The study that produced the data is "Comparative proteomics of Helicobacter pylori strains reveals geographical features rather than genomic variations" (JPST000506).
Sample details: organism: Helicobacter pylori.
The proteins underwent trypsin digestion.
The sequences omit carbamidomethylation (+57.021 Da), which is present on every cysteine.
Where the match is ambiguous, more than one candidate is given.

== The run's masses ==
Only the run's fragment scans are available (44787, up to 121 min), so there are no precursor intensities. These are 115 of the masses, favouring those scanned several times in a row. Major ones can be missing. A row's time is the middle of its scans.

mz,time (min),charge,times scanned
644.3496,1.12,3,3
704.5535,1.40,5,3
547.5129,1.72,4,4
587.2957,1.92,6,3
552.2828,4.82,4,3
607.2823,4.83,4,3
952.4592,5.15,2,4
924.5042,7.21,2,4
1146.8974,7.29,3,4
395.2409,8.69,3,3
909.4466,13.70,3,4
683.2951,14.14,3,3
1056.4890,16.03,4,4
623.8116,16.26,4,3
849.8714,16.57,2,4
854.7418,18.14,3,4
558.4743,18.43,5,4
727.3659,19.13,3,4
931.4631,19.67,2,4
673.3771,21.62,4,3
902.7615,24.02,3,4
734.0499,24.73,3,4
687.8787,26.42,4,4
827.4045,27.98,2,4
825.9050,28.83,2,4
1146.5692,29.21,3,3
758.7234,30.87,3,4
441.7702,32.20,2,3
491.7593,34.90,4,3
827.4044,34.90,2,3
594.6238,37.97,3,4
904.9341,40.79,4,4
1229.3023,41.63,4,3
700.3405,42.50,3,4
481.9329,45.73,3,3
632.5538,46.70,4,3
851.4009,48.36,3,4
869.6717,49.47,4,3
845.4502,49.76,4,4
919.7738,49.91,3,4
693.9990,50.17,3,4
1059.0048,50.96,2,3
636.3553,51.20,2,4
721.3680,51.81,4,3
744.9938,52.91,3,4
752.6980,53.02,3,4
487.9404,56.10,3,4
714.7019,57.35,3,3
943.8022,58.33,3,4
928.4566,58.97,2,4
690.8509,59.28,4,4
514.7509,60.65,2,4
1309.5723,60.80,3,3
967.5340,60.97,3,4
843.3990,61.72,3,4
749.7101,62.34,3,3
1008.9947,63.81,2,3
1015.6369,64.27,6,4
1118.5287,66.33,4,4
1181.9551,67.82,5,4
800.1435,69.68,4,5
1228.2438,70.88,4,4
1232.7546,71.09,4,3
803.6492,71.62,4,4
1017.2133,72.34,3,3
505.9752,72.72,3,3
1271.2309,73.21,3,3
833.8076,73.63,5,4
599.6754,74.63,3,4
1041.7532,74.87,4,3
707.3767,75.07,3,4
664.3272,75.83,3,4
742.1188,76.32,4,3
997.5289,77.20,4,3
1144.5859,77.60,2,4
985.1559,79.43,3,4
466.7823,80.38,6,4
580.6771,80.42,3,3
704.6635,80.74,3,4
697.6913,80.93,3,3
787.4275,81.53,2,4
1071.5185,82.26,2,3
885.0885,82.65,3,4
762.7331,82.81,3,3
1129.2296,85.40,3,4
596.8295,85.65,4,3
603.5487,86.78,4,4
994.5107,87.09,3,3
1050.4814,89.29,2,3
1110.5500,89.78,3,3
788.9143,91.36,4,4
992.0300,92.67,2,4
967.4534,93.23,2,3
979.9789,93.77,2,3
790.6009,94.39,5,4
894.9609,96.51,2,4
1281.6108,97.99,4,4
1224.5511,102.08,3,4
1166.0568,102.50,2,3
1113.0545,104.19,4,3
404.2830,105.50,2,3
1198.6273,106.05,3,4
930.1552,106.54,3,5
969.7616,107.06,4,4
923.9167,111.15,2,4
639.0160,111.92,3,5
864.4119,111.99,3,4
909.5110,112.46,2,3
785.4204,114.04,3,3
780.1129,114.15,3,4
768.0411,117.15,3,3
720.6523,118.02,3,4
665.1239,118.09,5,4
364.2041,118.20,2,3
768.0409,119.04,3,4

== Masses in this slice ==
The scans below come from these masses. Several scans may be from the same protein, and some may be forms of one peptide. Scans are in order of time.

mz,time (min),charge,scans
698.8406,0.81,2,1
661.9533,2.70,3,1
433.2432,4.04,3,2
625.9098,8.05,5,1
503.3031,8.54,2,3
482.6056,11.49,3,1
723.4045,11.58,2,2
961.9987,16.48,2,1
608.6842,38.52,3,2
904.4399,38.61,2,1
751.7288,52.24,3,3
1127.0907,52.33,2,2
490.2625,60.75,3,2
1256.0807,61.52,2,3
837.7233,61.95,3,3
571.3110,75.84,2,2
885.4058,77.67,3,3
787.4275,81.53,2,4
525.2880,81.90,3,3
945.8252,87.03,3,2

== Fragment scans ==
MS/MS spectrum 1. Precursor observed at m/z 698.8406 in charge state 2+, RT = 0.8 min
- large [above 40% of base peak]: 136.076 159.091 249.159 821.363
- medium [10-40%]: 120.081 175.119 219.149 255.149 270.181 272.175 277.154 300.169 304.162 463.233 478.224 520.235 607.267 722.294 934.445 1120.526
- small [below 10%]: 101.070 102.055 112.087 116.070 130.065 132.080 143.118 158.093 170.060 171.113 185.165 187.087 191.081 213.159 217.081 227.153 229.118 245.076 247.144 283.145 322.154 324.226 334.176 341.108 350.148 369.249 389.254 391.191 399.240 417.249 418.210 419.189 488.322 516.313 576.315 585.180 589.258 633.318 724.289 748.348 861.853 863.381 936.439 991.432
Best hit: LYWLVDESTDR
Match confidence: firm
Alternatives: none
From: Nitrogen fixation protein NifU (C2842_01155, A0AAC8MZG5)
Assignments:
m/z 102.055: E immonium
m/z 112.087: R-NH3 immonium
m/z 136.076: Y immonium
m/z 158.093: y1-NH3
m/z 159.091: W immonium
m/z 175.119: y1
m/z 185.165: internal-LV-CO
m/z 213.159: internal-LV
m/z 217.081: internal-ES
m/z 245.076: internal-DE
m/z 249.159: a2
m/z 272.175: internal-WL-CO
m/z 277.154: b2
m/z 300.169: internal-WL
m/z 322.154: internal-YW-CO
m/z 350.148: internal-YW
m/z 391.191: y3
m/z 399.240: internal-WLV
m/z 463.233: b3
m/z 478.224: y4
m/z 576.315: b4
m/z 589.258: y5-H2O
m/z 607.267: y5
m/z 722.294: y6
m/z 821.363: y7
m/z 934.445: y8
m/z 1120.526: y9
Probably co-isolated: FVGLVIDEDNQDDLTDER, 3+, precursor 698.33. Ions: b2 247.144, b3 304.162, b4 417.249, y3 419.189, b5 516.313, y4 520.235, y5 633.318, y6 748.348, y7 863.381, y8 991.432

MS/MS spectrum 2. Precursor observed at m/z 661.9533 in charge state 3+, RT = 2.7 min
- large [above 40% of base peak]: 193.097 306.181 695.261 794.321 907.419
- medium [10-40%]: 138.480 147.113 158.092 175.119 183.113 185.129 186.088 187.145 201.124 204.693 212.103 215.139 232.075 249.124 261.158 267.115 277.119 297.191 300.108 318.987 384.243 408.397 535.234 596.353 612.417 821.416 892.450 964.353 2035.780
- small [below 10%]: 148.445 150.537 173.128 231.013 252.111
Best hit: NAEDFEEEIIVCECAR
Match confidence: good
Alternatives: none
From: Nitrogen fixation protein NifU (C2842_01155, A0AAC8MZG5)
Assignments:
m/z 158.092: a2
m/z 175.119: y1
m/z 186.088: b2
m/z 535.234: y4
m/z 695.261: y5
m/z 794.321: y6
m/z 907.419: y7
m/z 964.353: b8

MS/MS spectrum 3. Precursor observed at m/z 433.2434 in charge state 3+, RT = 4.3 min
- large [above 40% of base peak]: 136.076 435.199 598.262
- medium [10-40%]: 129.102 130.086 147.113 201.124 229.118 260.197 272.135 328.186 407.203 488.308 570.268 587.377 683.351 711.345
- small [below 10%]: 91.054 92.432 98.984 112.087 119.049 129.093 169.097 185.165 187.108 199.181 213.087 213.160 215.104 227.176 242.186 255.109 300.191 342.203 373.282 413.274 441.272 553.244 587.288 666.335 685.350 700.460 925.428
Best hit: RDYYLVDILK
Match confidence: firm
Alternatives: none
From: Nitrogen fixation protein NifU (C2842_01155, A0AAC8MZG5)
Assignments:
m/z 112.087: R-NH3 immonium
m/z 129.102: y1-H2O
m/z 130.086: y1-NH3
m/z 136.076: Y immonium
m/z 147.113: y1
m/z 185.165: internal-LV-CO
m/z 187.108: internal-VD-CO
m/z 199.181: internal-IL-CO
m/z 201.124: internal-DI-CO
m/z 213.160: internal-LV
m/z 215.104: internal-VD
m/z 227.176: internal-IL
m/z 229.118: internal-DI
m/z 242.186: y2-H2O
m/z 255.109: b2-NH3
m/z 260.197: y2
m/z 272.135: b2
m/z 328.186: internal-LVD
m/z 342.203: internal-DIL
m/z 373.282: y3
m/z 407.203: a3
m/z 435.199: b3
m/z 441.272: internal-LVDI
m/z 488.308: y4
m/z 570.268: a4
m/z 587.377: y5
m/z 598.262: b4
m/z 683.351: a5
m/z 700.460: y6
m/z 711.345: b5

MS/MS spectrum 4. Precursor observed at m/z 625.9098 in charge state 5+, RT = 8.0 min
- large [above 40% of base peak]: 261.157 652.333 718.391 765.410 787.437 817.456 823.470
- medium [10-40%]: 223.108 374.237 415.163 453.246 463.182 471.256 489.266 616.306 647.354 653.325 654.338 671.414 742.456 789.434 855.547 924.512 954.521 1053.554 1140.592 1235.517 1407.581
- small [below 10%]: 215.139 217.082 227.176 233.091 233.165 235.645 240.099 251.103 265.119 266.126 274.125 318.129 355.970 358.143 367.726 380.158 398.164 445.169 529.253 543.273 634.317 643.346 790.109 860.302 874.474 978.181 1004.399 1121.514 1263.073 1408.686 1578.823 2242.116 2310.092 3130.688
Best hit: KASTTYIATDEDREGEAIGYHVACLIGGK
Match confidence: good
Alternatives: none
From: a variant or close relative of DNA topoisomerase 1 (topA, P55991)
Assignments:
m/z 235.645: y5-NH3 2+
m/z 261.157: y3
m/z 374.237: y4
m/z 471.256: b5-H2O
m/z 489.266: b5
m/z 634.317: b6-H2O
m/z 647.354: y6
m/z 652.333: b6
m/z 653.325: b6 isotope
m/z 654.338: b6 2nd isotope
m/z 718.391: y7
m/z 765.410: b7
m/z 817.456: y8
m/z 954.521: y9

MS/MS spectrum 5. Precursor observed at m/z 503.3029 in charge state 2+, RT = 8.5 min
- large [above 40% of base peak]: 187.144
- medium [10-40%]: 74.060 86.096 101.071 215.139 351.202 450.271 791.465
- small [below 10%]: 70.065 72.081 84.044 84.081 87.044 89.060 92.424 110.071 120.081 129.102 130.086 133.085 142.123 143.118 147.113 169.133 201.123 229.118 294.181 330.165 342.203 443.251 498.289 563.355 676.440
Best hit: TLDLIVGFK
Match confidence: firm
Alternatives: none
From: Uncharacterized protein (BCM300_00756, A0A238GV27)
Assignments:
m/z 72.081: V immonium
m/z 74.060: a1
m/z 84.081: K-NH3 immonium
m/z 86.096: L/I immonium
m/z 120.081: F immonium
m/z 129.102: y1-H2O
m/z 130.086: y1-NH3
m/z 147.113: y1
m/z 187.144: a2
m/z 201.123: internal-LD-CO
m/z 215.139: b2
m/z 229.118: internal-LD
m/z 294.181: y2
m/z 330.165: b3
m/z 342.203: internal-LDL
m/z 351.202: y3
m/z 443.251: b4
m/z 450.271: y4
m/z 563.355: y5
m/z 676.440: y6
m/z 791.465: y7

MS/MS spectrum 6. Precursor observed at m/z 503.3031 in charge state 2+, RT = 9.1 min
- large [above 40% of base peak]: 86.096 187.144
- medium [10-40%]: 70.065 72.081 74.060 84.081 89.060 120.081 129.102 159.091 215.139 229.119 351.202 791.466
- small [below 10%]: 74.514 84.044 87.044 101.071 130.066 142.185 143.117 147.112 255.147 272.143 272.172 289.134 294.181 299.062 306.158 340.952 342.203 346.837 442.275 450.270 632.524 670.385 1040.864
The same precursor as scan 5. Recurring here: scan 5's b2, y1, y2, y3, y4 and y7.
Best hit: TLDLIVGFK
Match confidence: firm
Alternatives: none
From: Uncharacterized protein (BCM300_00756, A0A238GV27)
Assignments:
m/z 72.081: V immonium
m/z 74.060: a1
m/z 84.081: K-NH3 immonium
m/z 86.096: L/I immonium
m/z 120.081: F immonium
m/z 129.102: y1-H2O
m/z 147.112: y1
m/z 187.144: a2
m/z 215.139: b2
m/z 229.119: internal-LD
m/z 294.181: y2
m/z 342.203: internal-LDL
m/z 351.202: y3
m/z 450.270: y4
m/z 791.466: y7

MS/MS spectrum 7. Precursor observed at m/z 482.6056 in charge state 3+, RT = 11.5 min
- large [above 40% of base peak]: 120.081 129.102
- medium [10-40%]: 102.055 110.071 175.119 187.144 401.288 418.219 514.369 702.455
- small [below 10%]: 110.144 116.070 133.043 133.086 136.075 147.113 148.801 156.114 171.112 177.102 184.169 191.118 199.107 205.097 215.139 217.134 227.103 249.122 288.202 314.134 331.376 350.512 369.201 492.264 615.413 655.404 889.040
Best hit: LGFEAPESTLILR
Match confidence: firm
Alternatives: none
From: Translational regulator CsrA (csrA, O25983)
Assignments:
m/z 102.055: E immonium
m/z 120.081: F immonium
m/z 171.112: b2
m/z 175.119: y1
m/z 177.102: internal-GF-CO
m/z 187.144: internal-TL-CO
m/z 199.107: internal-PE-CO
m/z 205.097: internal-GF
m/z 215.139: internal-TL
m/z 227.103: internal-PE
m/z 288.202: y2
m/z 314.134: internal-PES
m/z 401.288: y3
m/z 514.369: y4
m/z 615.413: y5
m/z 702.455: y6

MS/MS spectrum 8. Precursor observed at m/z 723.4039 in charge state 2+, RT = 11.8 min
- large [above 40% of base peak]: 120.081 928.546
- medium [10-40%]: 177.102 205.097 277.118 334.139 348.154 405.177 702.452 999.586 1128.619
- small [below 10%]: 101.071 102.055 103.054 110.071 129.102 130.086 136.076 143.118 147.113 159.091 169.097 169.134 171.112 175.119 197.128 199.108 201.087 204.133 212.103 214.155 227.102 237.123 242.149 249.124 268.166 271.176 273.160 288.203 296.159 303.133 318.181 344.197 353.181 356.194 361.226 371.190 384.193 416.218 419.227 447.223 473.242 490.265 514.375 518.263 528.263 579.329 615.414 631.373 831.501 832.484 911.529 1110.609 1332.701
Same neutral mass as scan 7, at another charge and at about the same time. Shared peaks include that scan's b2, y1, y2, y4, y5 and y6.
Best hit: LGFEAPESTLILR
Match confidence: firm
Alternatives: none
From: Translational regulator CsrA (csrA, O25983)
Assignments:
m/z 102.055: E immonium
m/z 120.081: F immonium
m/z 143.118: a2
m/z 169.097: internal-AP
m/z 171.112: b2
m/z 175.119: y1
m/z 177.102: internal-GF-CO
m/z 199.108: internal-PE-CO
m/z 201.087: internal-EA
m/z 205.097: internal-GF
m/z 227.102: internal-PE
m/z 249.124: internal-FE-CO
m/z 271.176: y2-NH3
m/z 277.118: internal-FE
m/z 288.203: y2
m/z 318.181: b3
m/z 334.139: internal-GFE
m/z 348.154: internal-FEA
m/z 405.177: internal-GFEA
m/z 419.227: a4
m/z 447.223: b4
m/z 490.265: a5
m/z 514.375: y4
m/z 518.263: b5
m/z 528.263: internal-PESTL
m/z 615.414: y5
m/z 702.452: y6
m/z 831.501: y7
m/z 911.529: y8-NH3
m/z 928.546: y8
m/z 999.586: y9
m/z 1110.609: y10-H2O
m/z 1128.619: y10
m/z 1332.701: y12

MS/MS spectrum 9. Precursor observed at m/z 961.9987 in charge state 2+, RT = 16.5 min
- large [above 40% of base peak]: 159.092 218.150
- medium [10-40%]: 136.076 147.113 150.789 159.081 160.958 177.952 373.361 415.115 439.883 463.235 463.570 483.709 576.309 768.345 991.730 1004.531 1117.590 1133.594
Compared with scan 1, the neutral mass is about 526.32 Da heavier. The peaks in common include that scan's b3 and b4. Shifted by that mass: that scan's y4 to 1004.531 (y9 here), y5 to 1133.594 (y10 here).
Best hit: LYWLVDESTDRIVDAK
Match confidence: good
Alternatives: none
From: Nitrogen fixation protein NifU (C2842_01155, A0AAC8MZG5)
Assignments:
m/z 136.076: Y immonium
m/z 147.113: y1
m/z 159.092: W immonium
m/z 218.150: y2
m/z 463.235: b3
m/z 576.309: b4
m/z 1004.531: y9
m/z 1133.594: y10

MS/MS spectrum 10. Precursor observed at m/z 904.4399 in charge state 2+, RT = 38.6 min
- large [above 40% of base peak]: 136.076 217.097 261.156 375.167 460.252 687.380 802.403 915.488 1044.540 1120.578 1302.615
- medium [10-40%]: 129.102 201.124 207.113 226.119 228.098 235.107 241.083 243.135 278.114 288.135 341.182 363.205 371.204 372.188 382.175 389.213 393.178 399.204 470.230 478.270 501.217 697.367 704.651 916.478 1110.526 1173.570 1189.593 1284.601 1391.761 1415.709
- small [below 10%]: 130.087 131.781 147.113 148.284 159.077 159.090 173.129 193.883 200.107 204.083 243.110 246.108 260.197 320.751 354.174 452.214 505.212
Best hit: FSASLEEELDNIAQNK
Match confidence: firm
Alternatives: none
From: DNA topoisomerase 1 (topA, P55991)
Assignments:
m/z 129.102: y1-H2O
m/z 130.087: y1-NH3
m/z 147.113: y1
m/z 159.077: internal-SA
m/z 173.129: internal-SL-CO
m/z 200.107: internal-AQ
m/z 201.124: internal-SL
m/z 207.113: a2
m/z 217.097: b2-H2O
m/z 228.098: internal-SAS-H2O
m/z 235.107: b2
m/z 243.110: internal-QN
m/z 243.135: internal-LE
m/z 246.108: internal-SAS
m/z 261.156: y2
m/z 288.135: b3-H2O
m/z 371.204: y3-H2O
m/z 372.188: y3-NH3
m/z 375.167: b4-H2O
m/z 389.213: y3
m/z 393.178: b4
m/z 460.252: y4
m/z 501.217: internal-LEEE
m/z 687.380: y6
m/z 802.403: y7
m/z 915.488: y8
m/z 916.478: y8 isotope
m/z 1044.540: y9
m/z 1173.570: y10
m/z 1284.601: y11-H2O
m/z 1302.615: y11
m/z 1415.709: y12

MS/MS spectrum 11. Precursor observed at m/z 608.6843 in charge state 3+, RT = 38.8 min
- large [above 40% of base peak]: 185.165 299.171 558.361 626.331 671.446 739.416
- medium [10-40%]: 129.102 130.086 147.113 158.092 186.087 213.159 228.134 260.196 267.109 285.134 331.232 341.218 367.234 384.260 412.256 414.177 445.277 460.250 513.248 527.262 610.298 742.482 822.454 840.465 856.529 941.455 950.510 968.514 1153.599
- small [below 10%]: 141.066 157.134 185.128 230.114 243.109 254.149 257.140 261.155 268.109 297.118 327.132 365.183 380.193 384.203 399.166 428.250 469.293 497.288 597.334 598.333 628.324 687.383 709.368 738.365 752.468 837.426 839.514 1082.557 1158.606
Best hit: IVFHEITQNAILNALK
Match confidence: firm
Alternatives: none
From: DNA topoisomerase 1 (topA, P55991)
Assignments:
m/z 129.102: y1-H2O
m/z 130.086: y1-NH3
m/z 147.113: y1
m/z 157.134: internal-AI-CO
m/z 158.092: internal-NA-CO
m/z 185.128: internal-AI
m/z 185.165: a2
m/z 186.087: internal-NA
m/z 213.159: b2
m/z 228.134: internal-LN
m/z 230.114: internal-TQ
m/z 243.109: internal-QN
m/z 257.140: internal-FH-CO
m/z 260.196: y2
m/z 267.109: internal-HE
m/z 268.109: internal-HE isotope
m/z 285.134: internal-FH
m/z 299.171: internal-NAI
m/z 331.232: y3
m/z 341.218: internal-ILN
m/z 380.193: internal-HEI
m/z 384.203: internal-VFH
m/z 412.256: internal-NAIL
m/z 414.177: internal-FHE
m/z 428.250: y4-NH3
m/z 445.277: y4
m/z 469.293: a4
m/z 497.288: b4
m/z 513.248: internal-VFHE
m/z 527.262: internal-FHEI
m/z 558.361: y5
m/z 598.333: a5
m/z 626.331: b5
m/z 671.446: y6
m/z 739.416: b6
m/z 742.482: y7
m/z 822.454: b7-H2O
m/z 840.465: b7
m/z 856.529: y8
m/z 950.510: b8-H2O
m/z 968.514: b8
m/z 1082.557: b9
m/z 1153.599: b10

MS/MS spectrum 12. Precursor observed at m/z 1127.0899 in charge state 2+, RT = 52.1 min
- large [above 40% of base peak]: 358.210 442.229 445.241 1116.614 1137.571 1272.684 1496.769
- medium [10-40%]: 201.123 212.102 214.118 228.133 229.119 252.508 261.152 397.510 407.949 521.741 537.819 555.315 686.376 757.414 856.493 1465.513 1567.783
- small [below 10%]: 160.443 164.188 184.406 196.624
Best hit: DIVNIMASHGVPYVAQLSPNK
Match confidence: firm
Alternatives: none
From: PorB subunit of pyruvate:flavodoxin oxidoreductase (porB, O68224)
Assignments:
m/z 201.123: a2
m/z 212.102: internal-PN
m/z 214.118: internal-VN
m/z 228.133: internal-NI
m/z 229.119: b2
m/z 261.152: y2
m/z 358.210: y3
m/z 442.229: b4
m/z 445.241: y4
m/z 555.315: b5
m/z 686.376: b6
m/z 757.414: b7
m/z 856.493: y8
m/z 1116.614: y10
m/z 1137.571: b11
m/z 1272.684: y12
m/z 1496.769: b14
m/z 1567.783: b15

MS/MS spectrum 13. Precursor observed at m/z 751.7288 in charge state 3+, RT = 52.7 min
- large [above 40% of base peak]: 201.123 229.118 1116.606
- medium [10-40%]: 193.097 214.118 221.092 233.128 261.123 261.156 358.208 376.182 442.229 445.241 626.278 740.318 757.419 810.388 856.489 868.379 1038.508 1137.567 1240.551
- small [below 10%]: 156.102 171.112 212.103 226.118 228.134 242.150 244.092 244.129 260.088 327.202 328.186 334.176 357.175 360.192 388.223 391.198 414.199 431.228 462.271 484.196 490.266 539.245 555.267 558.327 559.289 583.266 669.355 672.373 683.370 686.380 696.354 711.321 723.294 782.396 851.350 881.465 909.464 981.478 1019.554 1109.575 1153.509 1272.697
Same neutral mass as scan 12, in a different charge state. Recurring here: scan 12's b4, b11, y2, y3, y4, y8, y10 and y12.
Best hit: DIVNIMASHGVPYVAQLSPNK
Match confidence: firm
Alternatives: none
From: PorB subunit of pyruvate:flavodoxin oxidoreductase (porB, O68224)
Assignments:
m/z 171.112: internal-VA
m/z 201.123: a2
m/z 212.103: internal-PN
m/z 214.118: y4-H2O 2+
m/z 228.134: internal-NI
m/z 229.118: b2
m/z 233.128: internal-PY-CO
m/z 242.150: internal-QL
m/z 244.129: y2-NH3
m/z 261.123: internal-PY
m/z 261.156: y2
m/z 327.202: internal-IVN
m/z 328.186: b3
m/z 334.176: internal-YVA
m/z 358.208: y3
m/z 360.192: internal-VPY
m/z 431.228: internal-PYVA
m/z 442.229: b4
m/z 445.241: y4
m/z 558.327: y5
m/z 559.289: internal-PYVAQ
m/z 669.355: y6-NH3
m/z 672.373: internal-PYVAQL
m/z 856.489: y8
m/z 981.478: b9
m/z 1019.554: y9
m/z 1038.508: b10
m/z 1109.575: a11
m/z 1116.606: y10
m/z 1137.567: b11
m/z 1272.697: y12

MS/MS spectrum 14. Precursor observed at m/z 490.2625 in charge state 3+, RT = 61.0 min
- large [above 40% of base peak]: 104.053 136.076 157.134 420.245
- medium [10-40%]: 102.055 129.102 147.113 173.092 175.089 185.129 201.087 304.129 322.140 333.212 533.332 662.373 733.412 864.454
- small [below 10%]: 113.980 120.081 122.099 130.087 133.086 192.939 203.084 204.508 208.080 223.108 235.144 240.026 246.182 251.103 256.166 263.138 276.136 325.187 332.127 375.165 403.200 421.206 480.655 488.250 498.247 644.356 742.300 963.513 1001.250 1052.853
Best hit: AIASYVMAEISSVK
Match confidence: tentative
Alternatives: AIASYVMAELSSVK - tentative
From: Cbb3-type cytochrome c oxidase subunit CcoP (ccoP, O87196)
Assignments for the leading candidate:
m/z 102.055: E immonium
m/z 104.053: M immonium
m/z 129.102: y1-H2O
m/z 130.087: y1-NH3
m/z 136.076: Y immonium
m/z 147.113: y1
m/z 157.134: a2
m/z 173.092: internal-AE-CO
m/z 175.089: internal-MA-CO
m/z 185.129: b2
m/z 201.087: internal-AE
m/z 203.084: internal-MA
m/z 223.108: internal-SY-CO
m/z 235.144: internal-YV-CO
m/z 246.182: y2
m/z 251.103: internal-SY
m/z 256.166: b3
m/z 263.138: internal-YV
m/z 304.129: internal-ASY-H2O
m/z 322.140: internal-ASY
m/z 325.187: b4-H2O
m/z 332.127: internal-MAE
m/z 333.212: y3
m/z 420.245: y4
m/z 421.206: internal-ASYV
m/z 488.250: b5-H2O
m/z 533.332: y5
m/z 644.356: y6-H2O
m/z 662.373: y6
m/z 733.412: y7
m/z 864.454: y8
m/z 963.513: y9

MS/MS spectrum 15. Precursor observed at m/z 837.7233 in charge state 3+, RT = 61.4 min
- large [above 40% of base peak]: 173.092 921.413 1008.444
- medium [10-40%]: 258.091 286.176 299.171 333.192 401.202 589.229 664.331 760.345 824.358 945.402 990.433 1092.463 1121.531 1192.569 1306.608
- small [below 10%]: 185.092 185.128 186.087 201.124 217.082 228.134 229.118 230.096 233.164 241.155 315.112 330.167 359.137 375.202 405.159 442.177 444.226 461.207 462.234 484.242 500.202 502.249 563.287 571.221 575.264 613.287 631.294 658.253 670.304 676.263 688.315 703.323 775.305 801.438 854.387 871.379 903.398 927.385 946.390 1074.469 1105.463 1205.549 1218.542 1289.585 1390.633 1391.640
Best hit: TALDTEGPCFINALSPCTTEWK
Match confidence: firm
Alternatives: none
From: PorB subunit of pyruvate:flavodoxin oxidoreductase (porB, O68224)
Assignments:
m/z 173.092: b2
m/z 185.092: internal-SP
m/z 185.128: internal-AL
m/z 186.087: internal-NA
m/z 201.124: internal-LS
m/z 217.082: internal-DT
m/z 228.134: internal-IN
m/z 229.118: internal-LD
m/z 230.096: internal-PC-CO
m/z 258.091: internal-PC
m/z 286.176: b3
m/z 299.171: internal-INA
m/z 315.112: internal-GPC
m/z 330.167: internal-LDT
m/z 333.192: y2
m/z 359.137: internal-PCT
m/z 375.202: internal-FIN
m/z 401.202: b4
m/z 405.159: internal-PCF
m/z 444.226: y3-H2O
m/z 461.207: y7 2+
m/z 462.234: y3
m/z 484.242: b5-H2O
m/z 502.249: b5
m/z 563.287: y4
m/z 589.229: internal-PCTTE
m/z 613.287: b6-H2O
m/z 631.294: b6
m/z 664.331: y5
m/z 670.304: b7-H2O
m/z 688.315: b7
m/z 703.323: internal-PCFINA
m/z 775.305: internal-PCTTEW
m/z 824.358: y6
m/z 903.398: y7-H2O
m/z 921.413: y7
m/z 927.385: b9-H2O
m/z 945.402: b9
m/z 946.390: b9 isotope
m/z 990.433: y8-H2O
m/z 1008.444: y8
m/z 1092.463: b10
m/z 1121.531: y9
m/z 1192.569: y10
m/z 1205.549: b11
m/z 1289.585: y11-NH3
m/z 1306.608: y11
m/z 1390.633: b13
m/z 1391.640: b13 isotope

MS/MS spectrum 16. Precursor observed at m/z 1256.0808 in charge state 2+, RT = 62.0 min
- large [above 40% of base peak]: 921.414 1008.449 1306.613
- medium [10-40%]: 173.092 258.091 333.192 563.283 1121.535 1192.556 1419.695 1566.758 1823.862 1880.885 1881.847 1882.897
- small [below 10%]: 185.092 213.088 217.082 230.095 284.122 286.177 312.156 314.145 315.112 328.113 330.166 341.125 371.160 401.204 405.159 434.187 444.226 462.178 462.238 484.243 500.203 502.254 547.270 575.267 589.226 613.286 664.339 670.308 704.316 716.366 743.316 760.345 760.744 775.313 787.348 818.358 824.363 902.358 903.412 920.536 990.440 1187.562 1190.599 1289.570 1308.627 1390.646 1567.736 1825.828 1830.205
The same neutral mass as scan 15, in a different charge state. The peaks in common include that scan's y4, y5, y6, y7, y8, y9, y10 and y11.
Best hit: TALDTEGPCFINALSPCTTEWK
Match confidence: firm
Alternatives: none
From: PorB subunit of pyruvate:flavodoxin oxidoreductase (porB, O68224)
Assignments:
m/z 173.092: b2
m/z 185.092: internal-SP
m/z 217.082: internal-DT
m/z 230.095: internal-PC-CO
m/z 258.091: internal-PC
m/z 284.122: internal-EGP
m/z 286.177: b3
m/z 312.156: internal-LDT-H2O
m/z 315.112: internal-GPC
m/z 330.166: internal-LDT
m/z 333.192: y2
m/z 401.204: b4
m/z 405.159: internal-PCF
m/z 444.226: y3-H2O
m/z 462.178: internal-GPCF
m/z 462.238: y3
m/z 484.243: b5-H2O
m/z 502.254: b5
m/z 563.283: y4
m/z 589.226: internal-PCTTE
m/z 613.286: b6-H2O
m/z 664.339: y5
m/z 670.308: b7-H2O
m/z 775.313: internal-PCTTEW
m/z 824.363: y6
m/z 903.412: y7-H2O
m/z 921.414: y7
m/z 990.440: y8-H2O
m/z 1008.449: y8
m/z 1121.535: y9
m/z 1192.556: y10
m/z 1306.613: y11
m/z 1390.646: b13
m/z 1419.695: y12
m/z 1566.758: y13
m/z 1567.736: y13 isotope
m/z 1823.862: y15
m/z 1880.885: y16

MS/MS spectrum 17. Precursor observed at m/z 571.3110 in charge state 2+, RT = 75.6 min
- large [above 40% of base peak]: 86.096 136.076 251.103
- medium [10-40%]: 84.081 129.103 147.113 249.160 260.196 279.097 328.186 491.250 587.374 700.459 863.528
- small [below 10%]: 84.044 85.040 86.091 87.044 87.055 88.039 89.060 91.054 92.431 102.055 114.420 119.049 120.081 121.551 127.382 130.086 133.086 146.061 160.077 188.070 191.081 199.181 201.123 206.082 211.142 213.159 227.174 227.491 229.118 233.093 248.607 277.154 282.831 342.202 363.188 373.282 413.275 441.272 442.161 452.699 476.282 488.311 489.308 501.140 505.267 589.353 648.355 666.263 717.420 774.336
Compared with scan 3, the neutral mass is about 156.10 Da lighter. Shared peaks include that scan's y1, y2, y3, y4, y5 and y6. Shifted by that mass: that scan's b3 to 279.097 (b2 here), b4 to 442.161 (b3 here).
Best hit: DYYLVDILK
Match confidence: firm
Alternatives: none
From: Nitrogen fixation protein NifU (C2842_01155, A0AAC8MZG5)
Assignments:
m/z 84.081: K-NH3 immonium
m/z 86.096: L/I immonium
m/z 88.039: a1
m/z 129.103: y1-H2O
m/z 130.086: y1-NH3
m/z 136.076: Y immonium
m/z 147.113: y1
m/z 199.181: internal-IL-CO
m/z 201.123: internal-DI-CO
m/z 213.159: internal-LV
m/z 227.174: internal-IL
m/z 229.118: internal-DI
m/z 249.160: internal-YL-CO
m/z 251.103: a2
m/z 260.196: y2
m/z 277.154: internal-YL
m/z 279.097: b2
m/z 328.186: internal-LVD
m/z 342.202: internal-DIL
m/z 373.282: y3
m/z 441.272: internal-LVDI
m/z 442.161: b3
m/z 488.311: y4
m/z 489.308: y4 isotope
m/z 491.250: internal-YLVD
m/z 587.374: y5
m/z 700.459: y6
m/z 863.528: y7

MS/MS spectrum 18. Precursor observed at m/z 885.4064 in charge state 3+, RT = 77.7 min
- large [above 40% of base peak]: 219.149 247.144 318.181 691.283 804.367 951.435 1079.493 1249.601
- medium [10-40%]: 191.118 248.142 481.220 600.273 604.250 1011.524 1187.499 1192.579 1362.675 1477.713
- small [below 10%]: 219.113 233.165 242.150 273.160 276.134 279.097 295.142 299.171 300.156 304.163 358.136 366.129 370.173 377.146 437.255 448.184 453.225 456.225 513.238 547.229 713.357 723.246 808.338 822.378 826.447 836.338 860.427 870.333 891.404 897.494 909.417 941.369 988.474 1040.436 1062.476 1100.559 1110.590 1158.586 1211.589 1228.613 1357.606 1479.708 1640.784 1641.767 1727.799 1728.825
Best hit: no confident match

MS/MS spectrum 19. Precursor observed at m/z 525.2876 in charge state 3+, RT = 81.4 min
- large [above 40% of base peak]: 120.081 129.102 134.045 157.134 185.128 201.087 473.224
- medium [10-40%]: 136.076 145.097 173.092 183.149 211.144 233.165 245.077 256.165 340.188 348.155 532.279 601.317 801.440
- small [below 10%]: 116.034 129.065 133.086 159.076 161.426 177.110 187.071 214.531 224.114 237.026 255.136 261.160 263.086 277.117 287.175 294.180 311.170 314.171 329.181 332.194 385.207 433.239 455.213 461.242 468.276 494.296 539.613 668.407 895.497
Best hit: ALAEFIQSLKPLED
Match confidence: firm
Alternatives: none
From: a variant or close relative of Cbb3-type cytochrome c oxidase subunit CcoP (ccoP, O87196)
Assignments:
m/z 116.034: y1-H2O
m/z 120.081: F immonium
m/z 134.045: y1
m/z 157.134: a2
m/z 173.092: internal-AE-CO
m/z 183.149: internal-PL-CO
m/z 185.128: b2
m/z 201.087: internal-AE
m/z 211.144: internal-PL
m/z 233.165: internal-FI-CO
m/z 245.077: y2-H2O
m/z 256.165: b3
m/z 261.160: internal-FI
m/z 263.086: y2
m/z 277.117: internal-EF
m/z 311.170: internal-IQS-H2O
m/z 314.171: internal-LAE
m/z 329.181: internal-IQS
m/z 340.188: internal-PLE
m/z 348.155: internal-AEF
m/z 385.207: b4
m/z 455.213: y4-H2O
m/z 461.242: internal-LAEF
m/z 468.276: internal-KPLE
m/z 473.224: y4
m/z 532.279: b5
m/z 601.317: y5
m/z 801.440: y7

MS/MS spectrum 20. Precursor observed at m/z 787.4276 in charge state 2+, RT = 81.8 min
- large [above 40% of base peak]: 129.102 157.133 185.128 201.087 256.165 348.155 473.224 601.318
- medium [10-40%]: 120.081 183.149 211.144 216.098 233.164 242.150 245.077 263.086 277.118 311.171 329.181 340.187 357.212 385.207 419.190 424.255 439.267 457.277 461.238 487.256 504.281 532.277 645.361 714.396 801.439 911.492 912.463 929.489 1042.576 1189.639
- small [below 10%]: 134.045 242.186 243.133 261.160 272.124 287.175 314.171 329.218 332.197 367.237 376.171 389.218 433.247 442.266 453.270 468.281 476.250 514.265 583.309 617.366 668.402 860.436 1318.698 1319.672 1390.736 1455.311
The same neutral mass as scan 19, at another charge and at about the same time. Recurring here: scan 19's b3, b4, b5, y1, y2, y4, y5 and y7.
Best hit: ALAEFIQSLKPLED
Match confidence: firm
Alternatives: none
From: a variant or close relative of Cbb3-type cytochrome c oxidase subunit CcoP (ccoP, O87196)
Assignments:
m/z 120.081: F immonium
m/z 134.045: y1
m/z 157.133: a2
m/z 183.149: internal-PL-CO
m/z 185.128: b2
m/z 201.087: internal-AE
m/z 211.144: internal-PL
m/z 216.098: internal-QS
m/z 233.164: internal-FI-CO
m/z 242.150: internal-IQ
m/z 242.186: internal-LK
m/z 243.133: internal-LE
m/z 245.077: y2-H2O
m/z 256.165: b3
m/z 261.160: internal-FI
m/z 263.086: y2
m/z 277.118: internal-EF
m/z 311.171: internal-IQS-H2O
m/z 314.171: internal-LAE
m/z 329.181: internal-IQS
m/z 329.218: internal-SLK
m/z 340.187: internal-PLE
m/z 348.155: internal-AEF
m/z 357.212: a4
m/z 376.171: y3
m/z 385.207: b4
m/z 389.218: internal-FIQ
m/z 442.266: internal-IQSL
m/z 457.277: internal-QSLK
m/z 461.238: internal-LAEF
m/z 468.281: internal-KPLE
m/z 473.224: y4
m/z 476.250: internal-FIQS
m/z 504.281: a5
m/z 514.265: b5-H2O
m/z 532.277: b5
m/z 583.309: y5-H2O
m/z 601.318: y5
m/z 617.366: a6
m/z 645.361: b6
m/z 714.396: y6
m/z 801.439: y7
m/z 911.492: y8-H2O
m/z 912.463: y8-NH3
m/z 929.489: y8
m/z 1042.576: y9
m/z 1189.639: y10
m/z 1318.698: y11

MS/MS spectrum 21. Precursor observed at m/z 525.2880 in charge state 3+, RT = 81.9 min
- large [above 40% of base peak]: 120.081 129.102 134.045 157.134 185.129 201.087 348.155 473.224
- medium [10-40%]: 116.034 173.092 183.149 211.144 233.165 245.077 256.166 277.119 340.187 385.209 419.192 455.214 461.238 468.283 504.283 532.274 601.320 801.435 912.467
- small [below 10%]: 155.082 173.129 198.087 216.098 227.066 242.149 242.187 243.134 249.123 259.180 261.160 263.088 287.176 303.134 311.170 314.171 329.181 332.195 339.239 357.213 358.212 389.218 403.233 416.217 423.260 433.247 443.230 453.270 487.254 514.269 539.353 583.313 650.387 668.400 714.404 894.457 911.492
Same precursor as scan 19. Recurring here: scan 19's b3, b4, b5, y1, y2, y4, y5 and y7.
Best hit: ALAEFIQSLKPLED
Match confidence: firm
Alternatives: none
From: a variant or close relative of Cbb3-type cytochrome c oxidase subunit CcoP (ccoP, O87196)
Assignments:
m/z 116.034: y1-H2O
m/z 120.081: F immonium
m/z 134.045: y1
m/z 157.134: a2
m/z 173.092: internal-AE-CO
m/z 183.149: internal-PL-CO
m/z 185.129: b2
m/z 198.087: internal-QS-H2O
m/z 201.087: internal-AE
m/z 211.144: internal-PL
m/z 216.098: internal-QS
m/z 233.165: internal-FI-CO
m/z 242.149: internal-IQ
m/z 242.187: internal-LK
m/z 243.134: internal-LE
m/z 245.077: y2-H2O
m/z 249.123: internal-EF-CO
m/z 256.166: b3
m/z 261.160: internal-FI
m/z 263.088: y2
m/z 277.119: internal-EF
m/z 311.170: internal-IQS-H2O
m/z 314.171: internal-LAE
m/z 329.181: internal-IQS
m/z 339.239: internal-LKP
m/z 340.187: internal-PLE
m/z 348.155: internal-AEF
m/z 357.213: a4
m/z 385.209: b4
m/z 389.218: internal-FIQ
m/z 455.214: y4-H2O
m/z 461.238: internal-LAEF
m/z 468.283: internal-KPLE
m/z 473.224: y4
m/z 504.283: a5
m/z 514.269: b5-H2O
m/z 532.274: b5
m/z 583.313: y5-H2O
m/z 601.320: y5
m/z 714.404: y6
m/z 801.435: y7
m/z 911.492: y8-H2O
m/z 912.467: y8-NH3

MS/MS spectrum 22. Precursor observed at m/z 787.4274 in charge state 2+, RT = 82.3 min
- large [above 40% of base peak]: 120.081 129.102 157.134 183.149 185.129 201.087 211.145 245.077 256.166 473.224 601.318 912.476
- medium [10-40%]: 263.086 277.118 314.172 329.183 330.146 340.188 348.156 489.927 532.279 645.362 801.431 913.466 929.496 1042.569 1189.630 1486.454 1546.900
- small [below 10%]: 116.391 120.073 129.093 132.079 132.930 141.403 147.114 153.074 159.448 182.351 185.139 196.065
Same precursor as scan 20. Recurring here: that scan's b6, y2, y4, y5, y7, y8, y9 and y10.
Best hit: ALAEFIQSLKPLED
Match confidence: firm
Alternatives: none
From: a variant or close relative of Cbb3-type cytochrome c oxidase subunit CcoP (ccoP, O87196)
Assignments:
m/z 120.081: F immonium
m/z 157.134: a2
m/z 183.149: internal-PL-CO
m/z 185.129: b2
m/z 201.087: internal-AE
m/z 211.145: internal-PL
m/z 245.077: y2-H2O
m/z 256.166: b3
m/z 263.086: y2
m/z 277.118: internal-EF
m/z 314.172: internal-LAE
m/z 329.183: internal-IQS
m/z 330.146: internal-AEF-H2O
m/z 340.188: internal-PLE
m/z 348.156: internal-AEF
m/z 473.224: y4
m/z 532.279: b5
m/z 601.318: y5
m/z 645.362: b6
m/z 801.431: y7
m/z 912.476: y8-NH3
m/z 913.466: y8-NH3 isotope
m/z 929.496: y8
m/z 1042.569: y9
m/z 1189.630: y10

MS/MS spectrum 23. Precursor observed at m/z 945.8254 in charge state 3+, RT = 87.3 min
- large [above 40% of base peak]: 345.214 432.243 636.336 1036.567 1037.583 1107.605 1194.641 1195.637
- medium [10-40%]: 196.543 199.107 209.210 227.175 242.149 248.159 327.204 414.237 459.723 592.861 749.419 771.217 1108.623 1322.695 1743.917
Best hit: KSPTPPPFMTSTLQQSASSLLGFSPTK
Match confidence: good
Alternatives: none
From: DNA topoisomerase 1 (topA, P55991)
Assignments:
m/z 199.107: b2-NH3
m/z 227.175: internal-LL
m/z 242.149: internal-LQ
m/z 248.159: y2
m/z 327.204: y3-H2O
m/z 345.214: y3
m/z 414.237: b4
m/z 432.243: y4
m/z 636.336: y6
m/z 749.419: y7
m/z 1036.567: y10
m/z 1037.583: y10 isotope
m/z 1107.605: y11
m/z 1108.623: y11 isotope
m/z 1194.641: y12
m/z 1195.637: y12 isotope
m/z 1322.695: y13

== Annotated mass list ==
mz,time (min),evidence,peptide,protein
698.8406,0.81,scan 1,LYWLVDESTDR,Nitrogen fixation protein NifU (A0AAC8MZG5)
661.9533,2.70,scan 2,NAEDFEEEIIVCECAR,Nitrogen fixation protein NifU (A0AAC8MZG5)
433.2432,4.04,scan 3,RDYYLVDILK,Nitrogen fixation protein NifU (A0AAC8MZG5)
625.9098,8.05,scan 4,KASTTYIATDEDREGEAIGYHVACLIGGK,a variant or close relative of topA
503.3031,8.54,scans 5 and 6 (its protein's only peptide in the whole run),TLDLIVGFK,Uncharacterized protein (A0A238GV27) (rests on one peptide)
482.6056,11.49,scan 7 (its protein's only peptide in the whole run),LGFEAPESTLILR,csrA (rests on one peptide)
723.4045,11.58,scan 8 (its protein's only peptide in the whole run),LGFEAPESTLILR,csrA (rests on one peptide)
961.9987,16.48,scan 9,LYWLVDESTDRIVDAK,Nitrogen fixation protein NifU (A0AAC8MZG5)
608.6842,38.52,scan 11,IVFHEITQNAILNALK,topA
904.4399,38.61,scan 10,FSASLEEELDNIAQNK,topA
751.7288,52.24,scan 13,DIVNIMASHGVPYVAQLSPNK,porB
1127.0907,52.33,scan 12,DIVNIMASHGVPYVAQLSPNK,porB
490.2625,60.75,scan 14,AIASYVMAEISSVK (I or L uncertain),ccoP
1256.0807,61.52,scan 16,TALDTEGPCFINALSPCTTEWK,porB
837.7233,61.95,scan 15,TALDTEGPCFINALSPCTTEWK,porB
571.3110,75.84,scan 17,DYYLVDILK,Nitrogen fixation protein NifU (A0AAC8MZG5)
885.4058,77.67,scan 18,unknown,-
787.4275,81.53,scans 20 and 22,ALAEFIQSLKPLED,a variant or close relative of ccoP
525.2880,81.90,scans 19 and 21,ALAEFIQSLKPLED,a variant or close relative of ccoP
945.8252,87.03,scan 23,KSPTPPPFMTSTLQQSASSLLGFSPTK,topA

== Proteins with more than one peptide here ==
- Scans 1, 2, 3, 9 and 17: 5 peptides of Nitrogen fixation protein NifU (C2842_01155, A0AAC8MZG5). These scans cover residues 60-75, 150-165 and 208-217 of its 326 residues.
- Scans 4, 10, 11 and 23: 4 peptides of DNA topoisomerase 1 (topA, P55991) or of its close relatives.
- Scans 12, 13, 15 and 16: 2 peptides of PorB subunit of pyruvate:flavodoxin oxidoreductase (porB, O68224). These scans cover residues 177-197 and 207-228 of its 328 residues.
- Scans 14, 19, 20, 21 and 22: 2 peptides of Cbb3-type cytochrome c oxidase subunit CcoP (ccoP, O87196) or of its close relatives.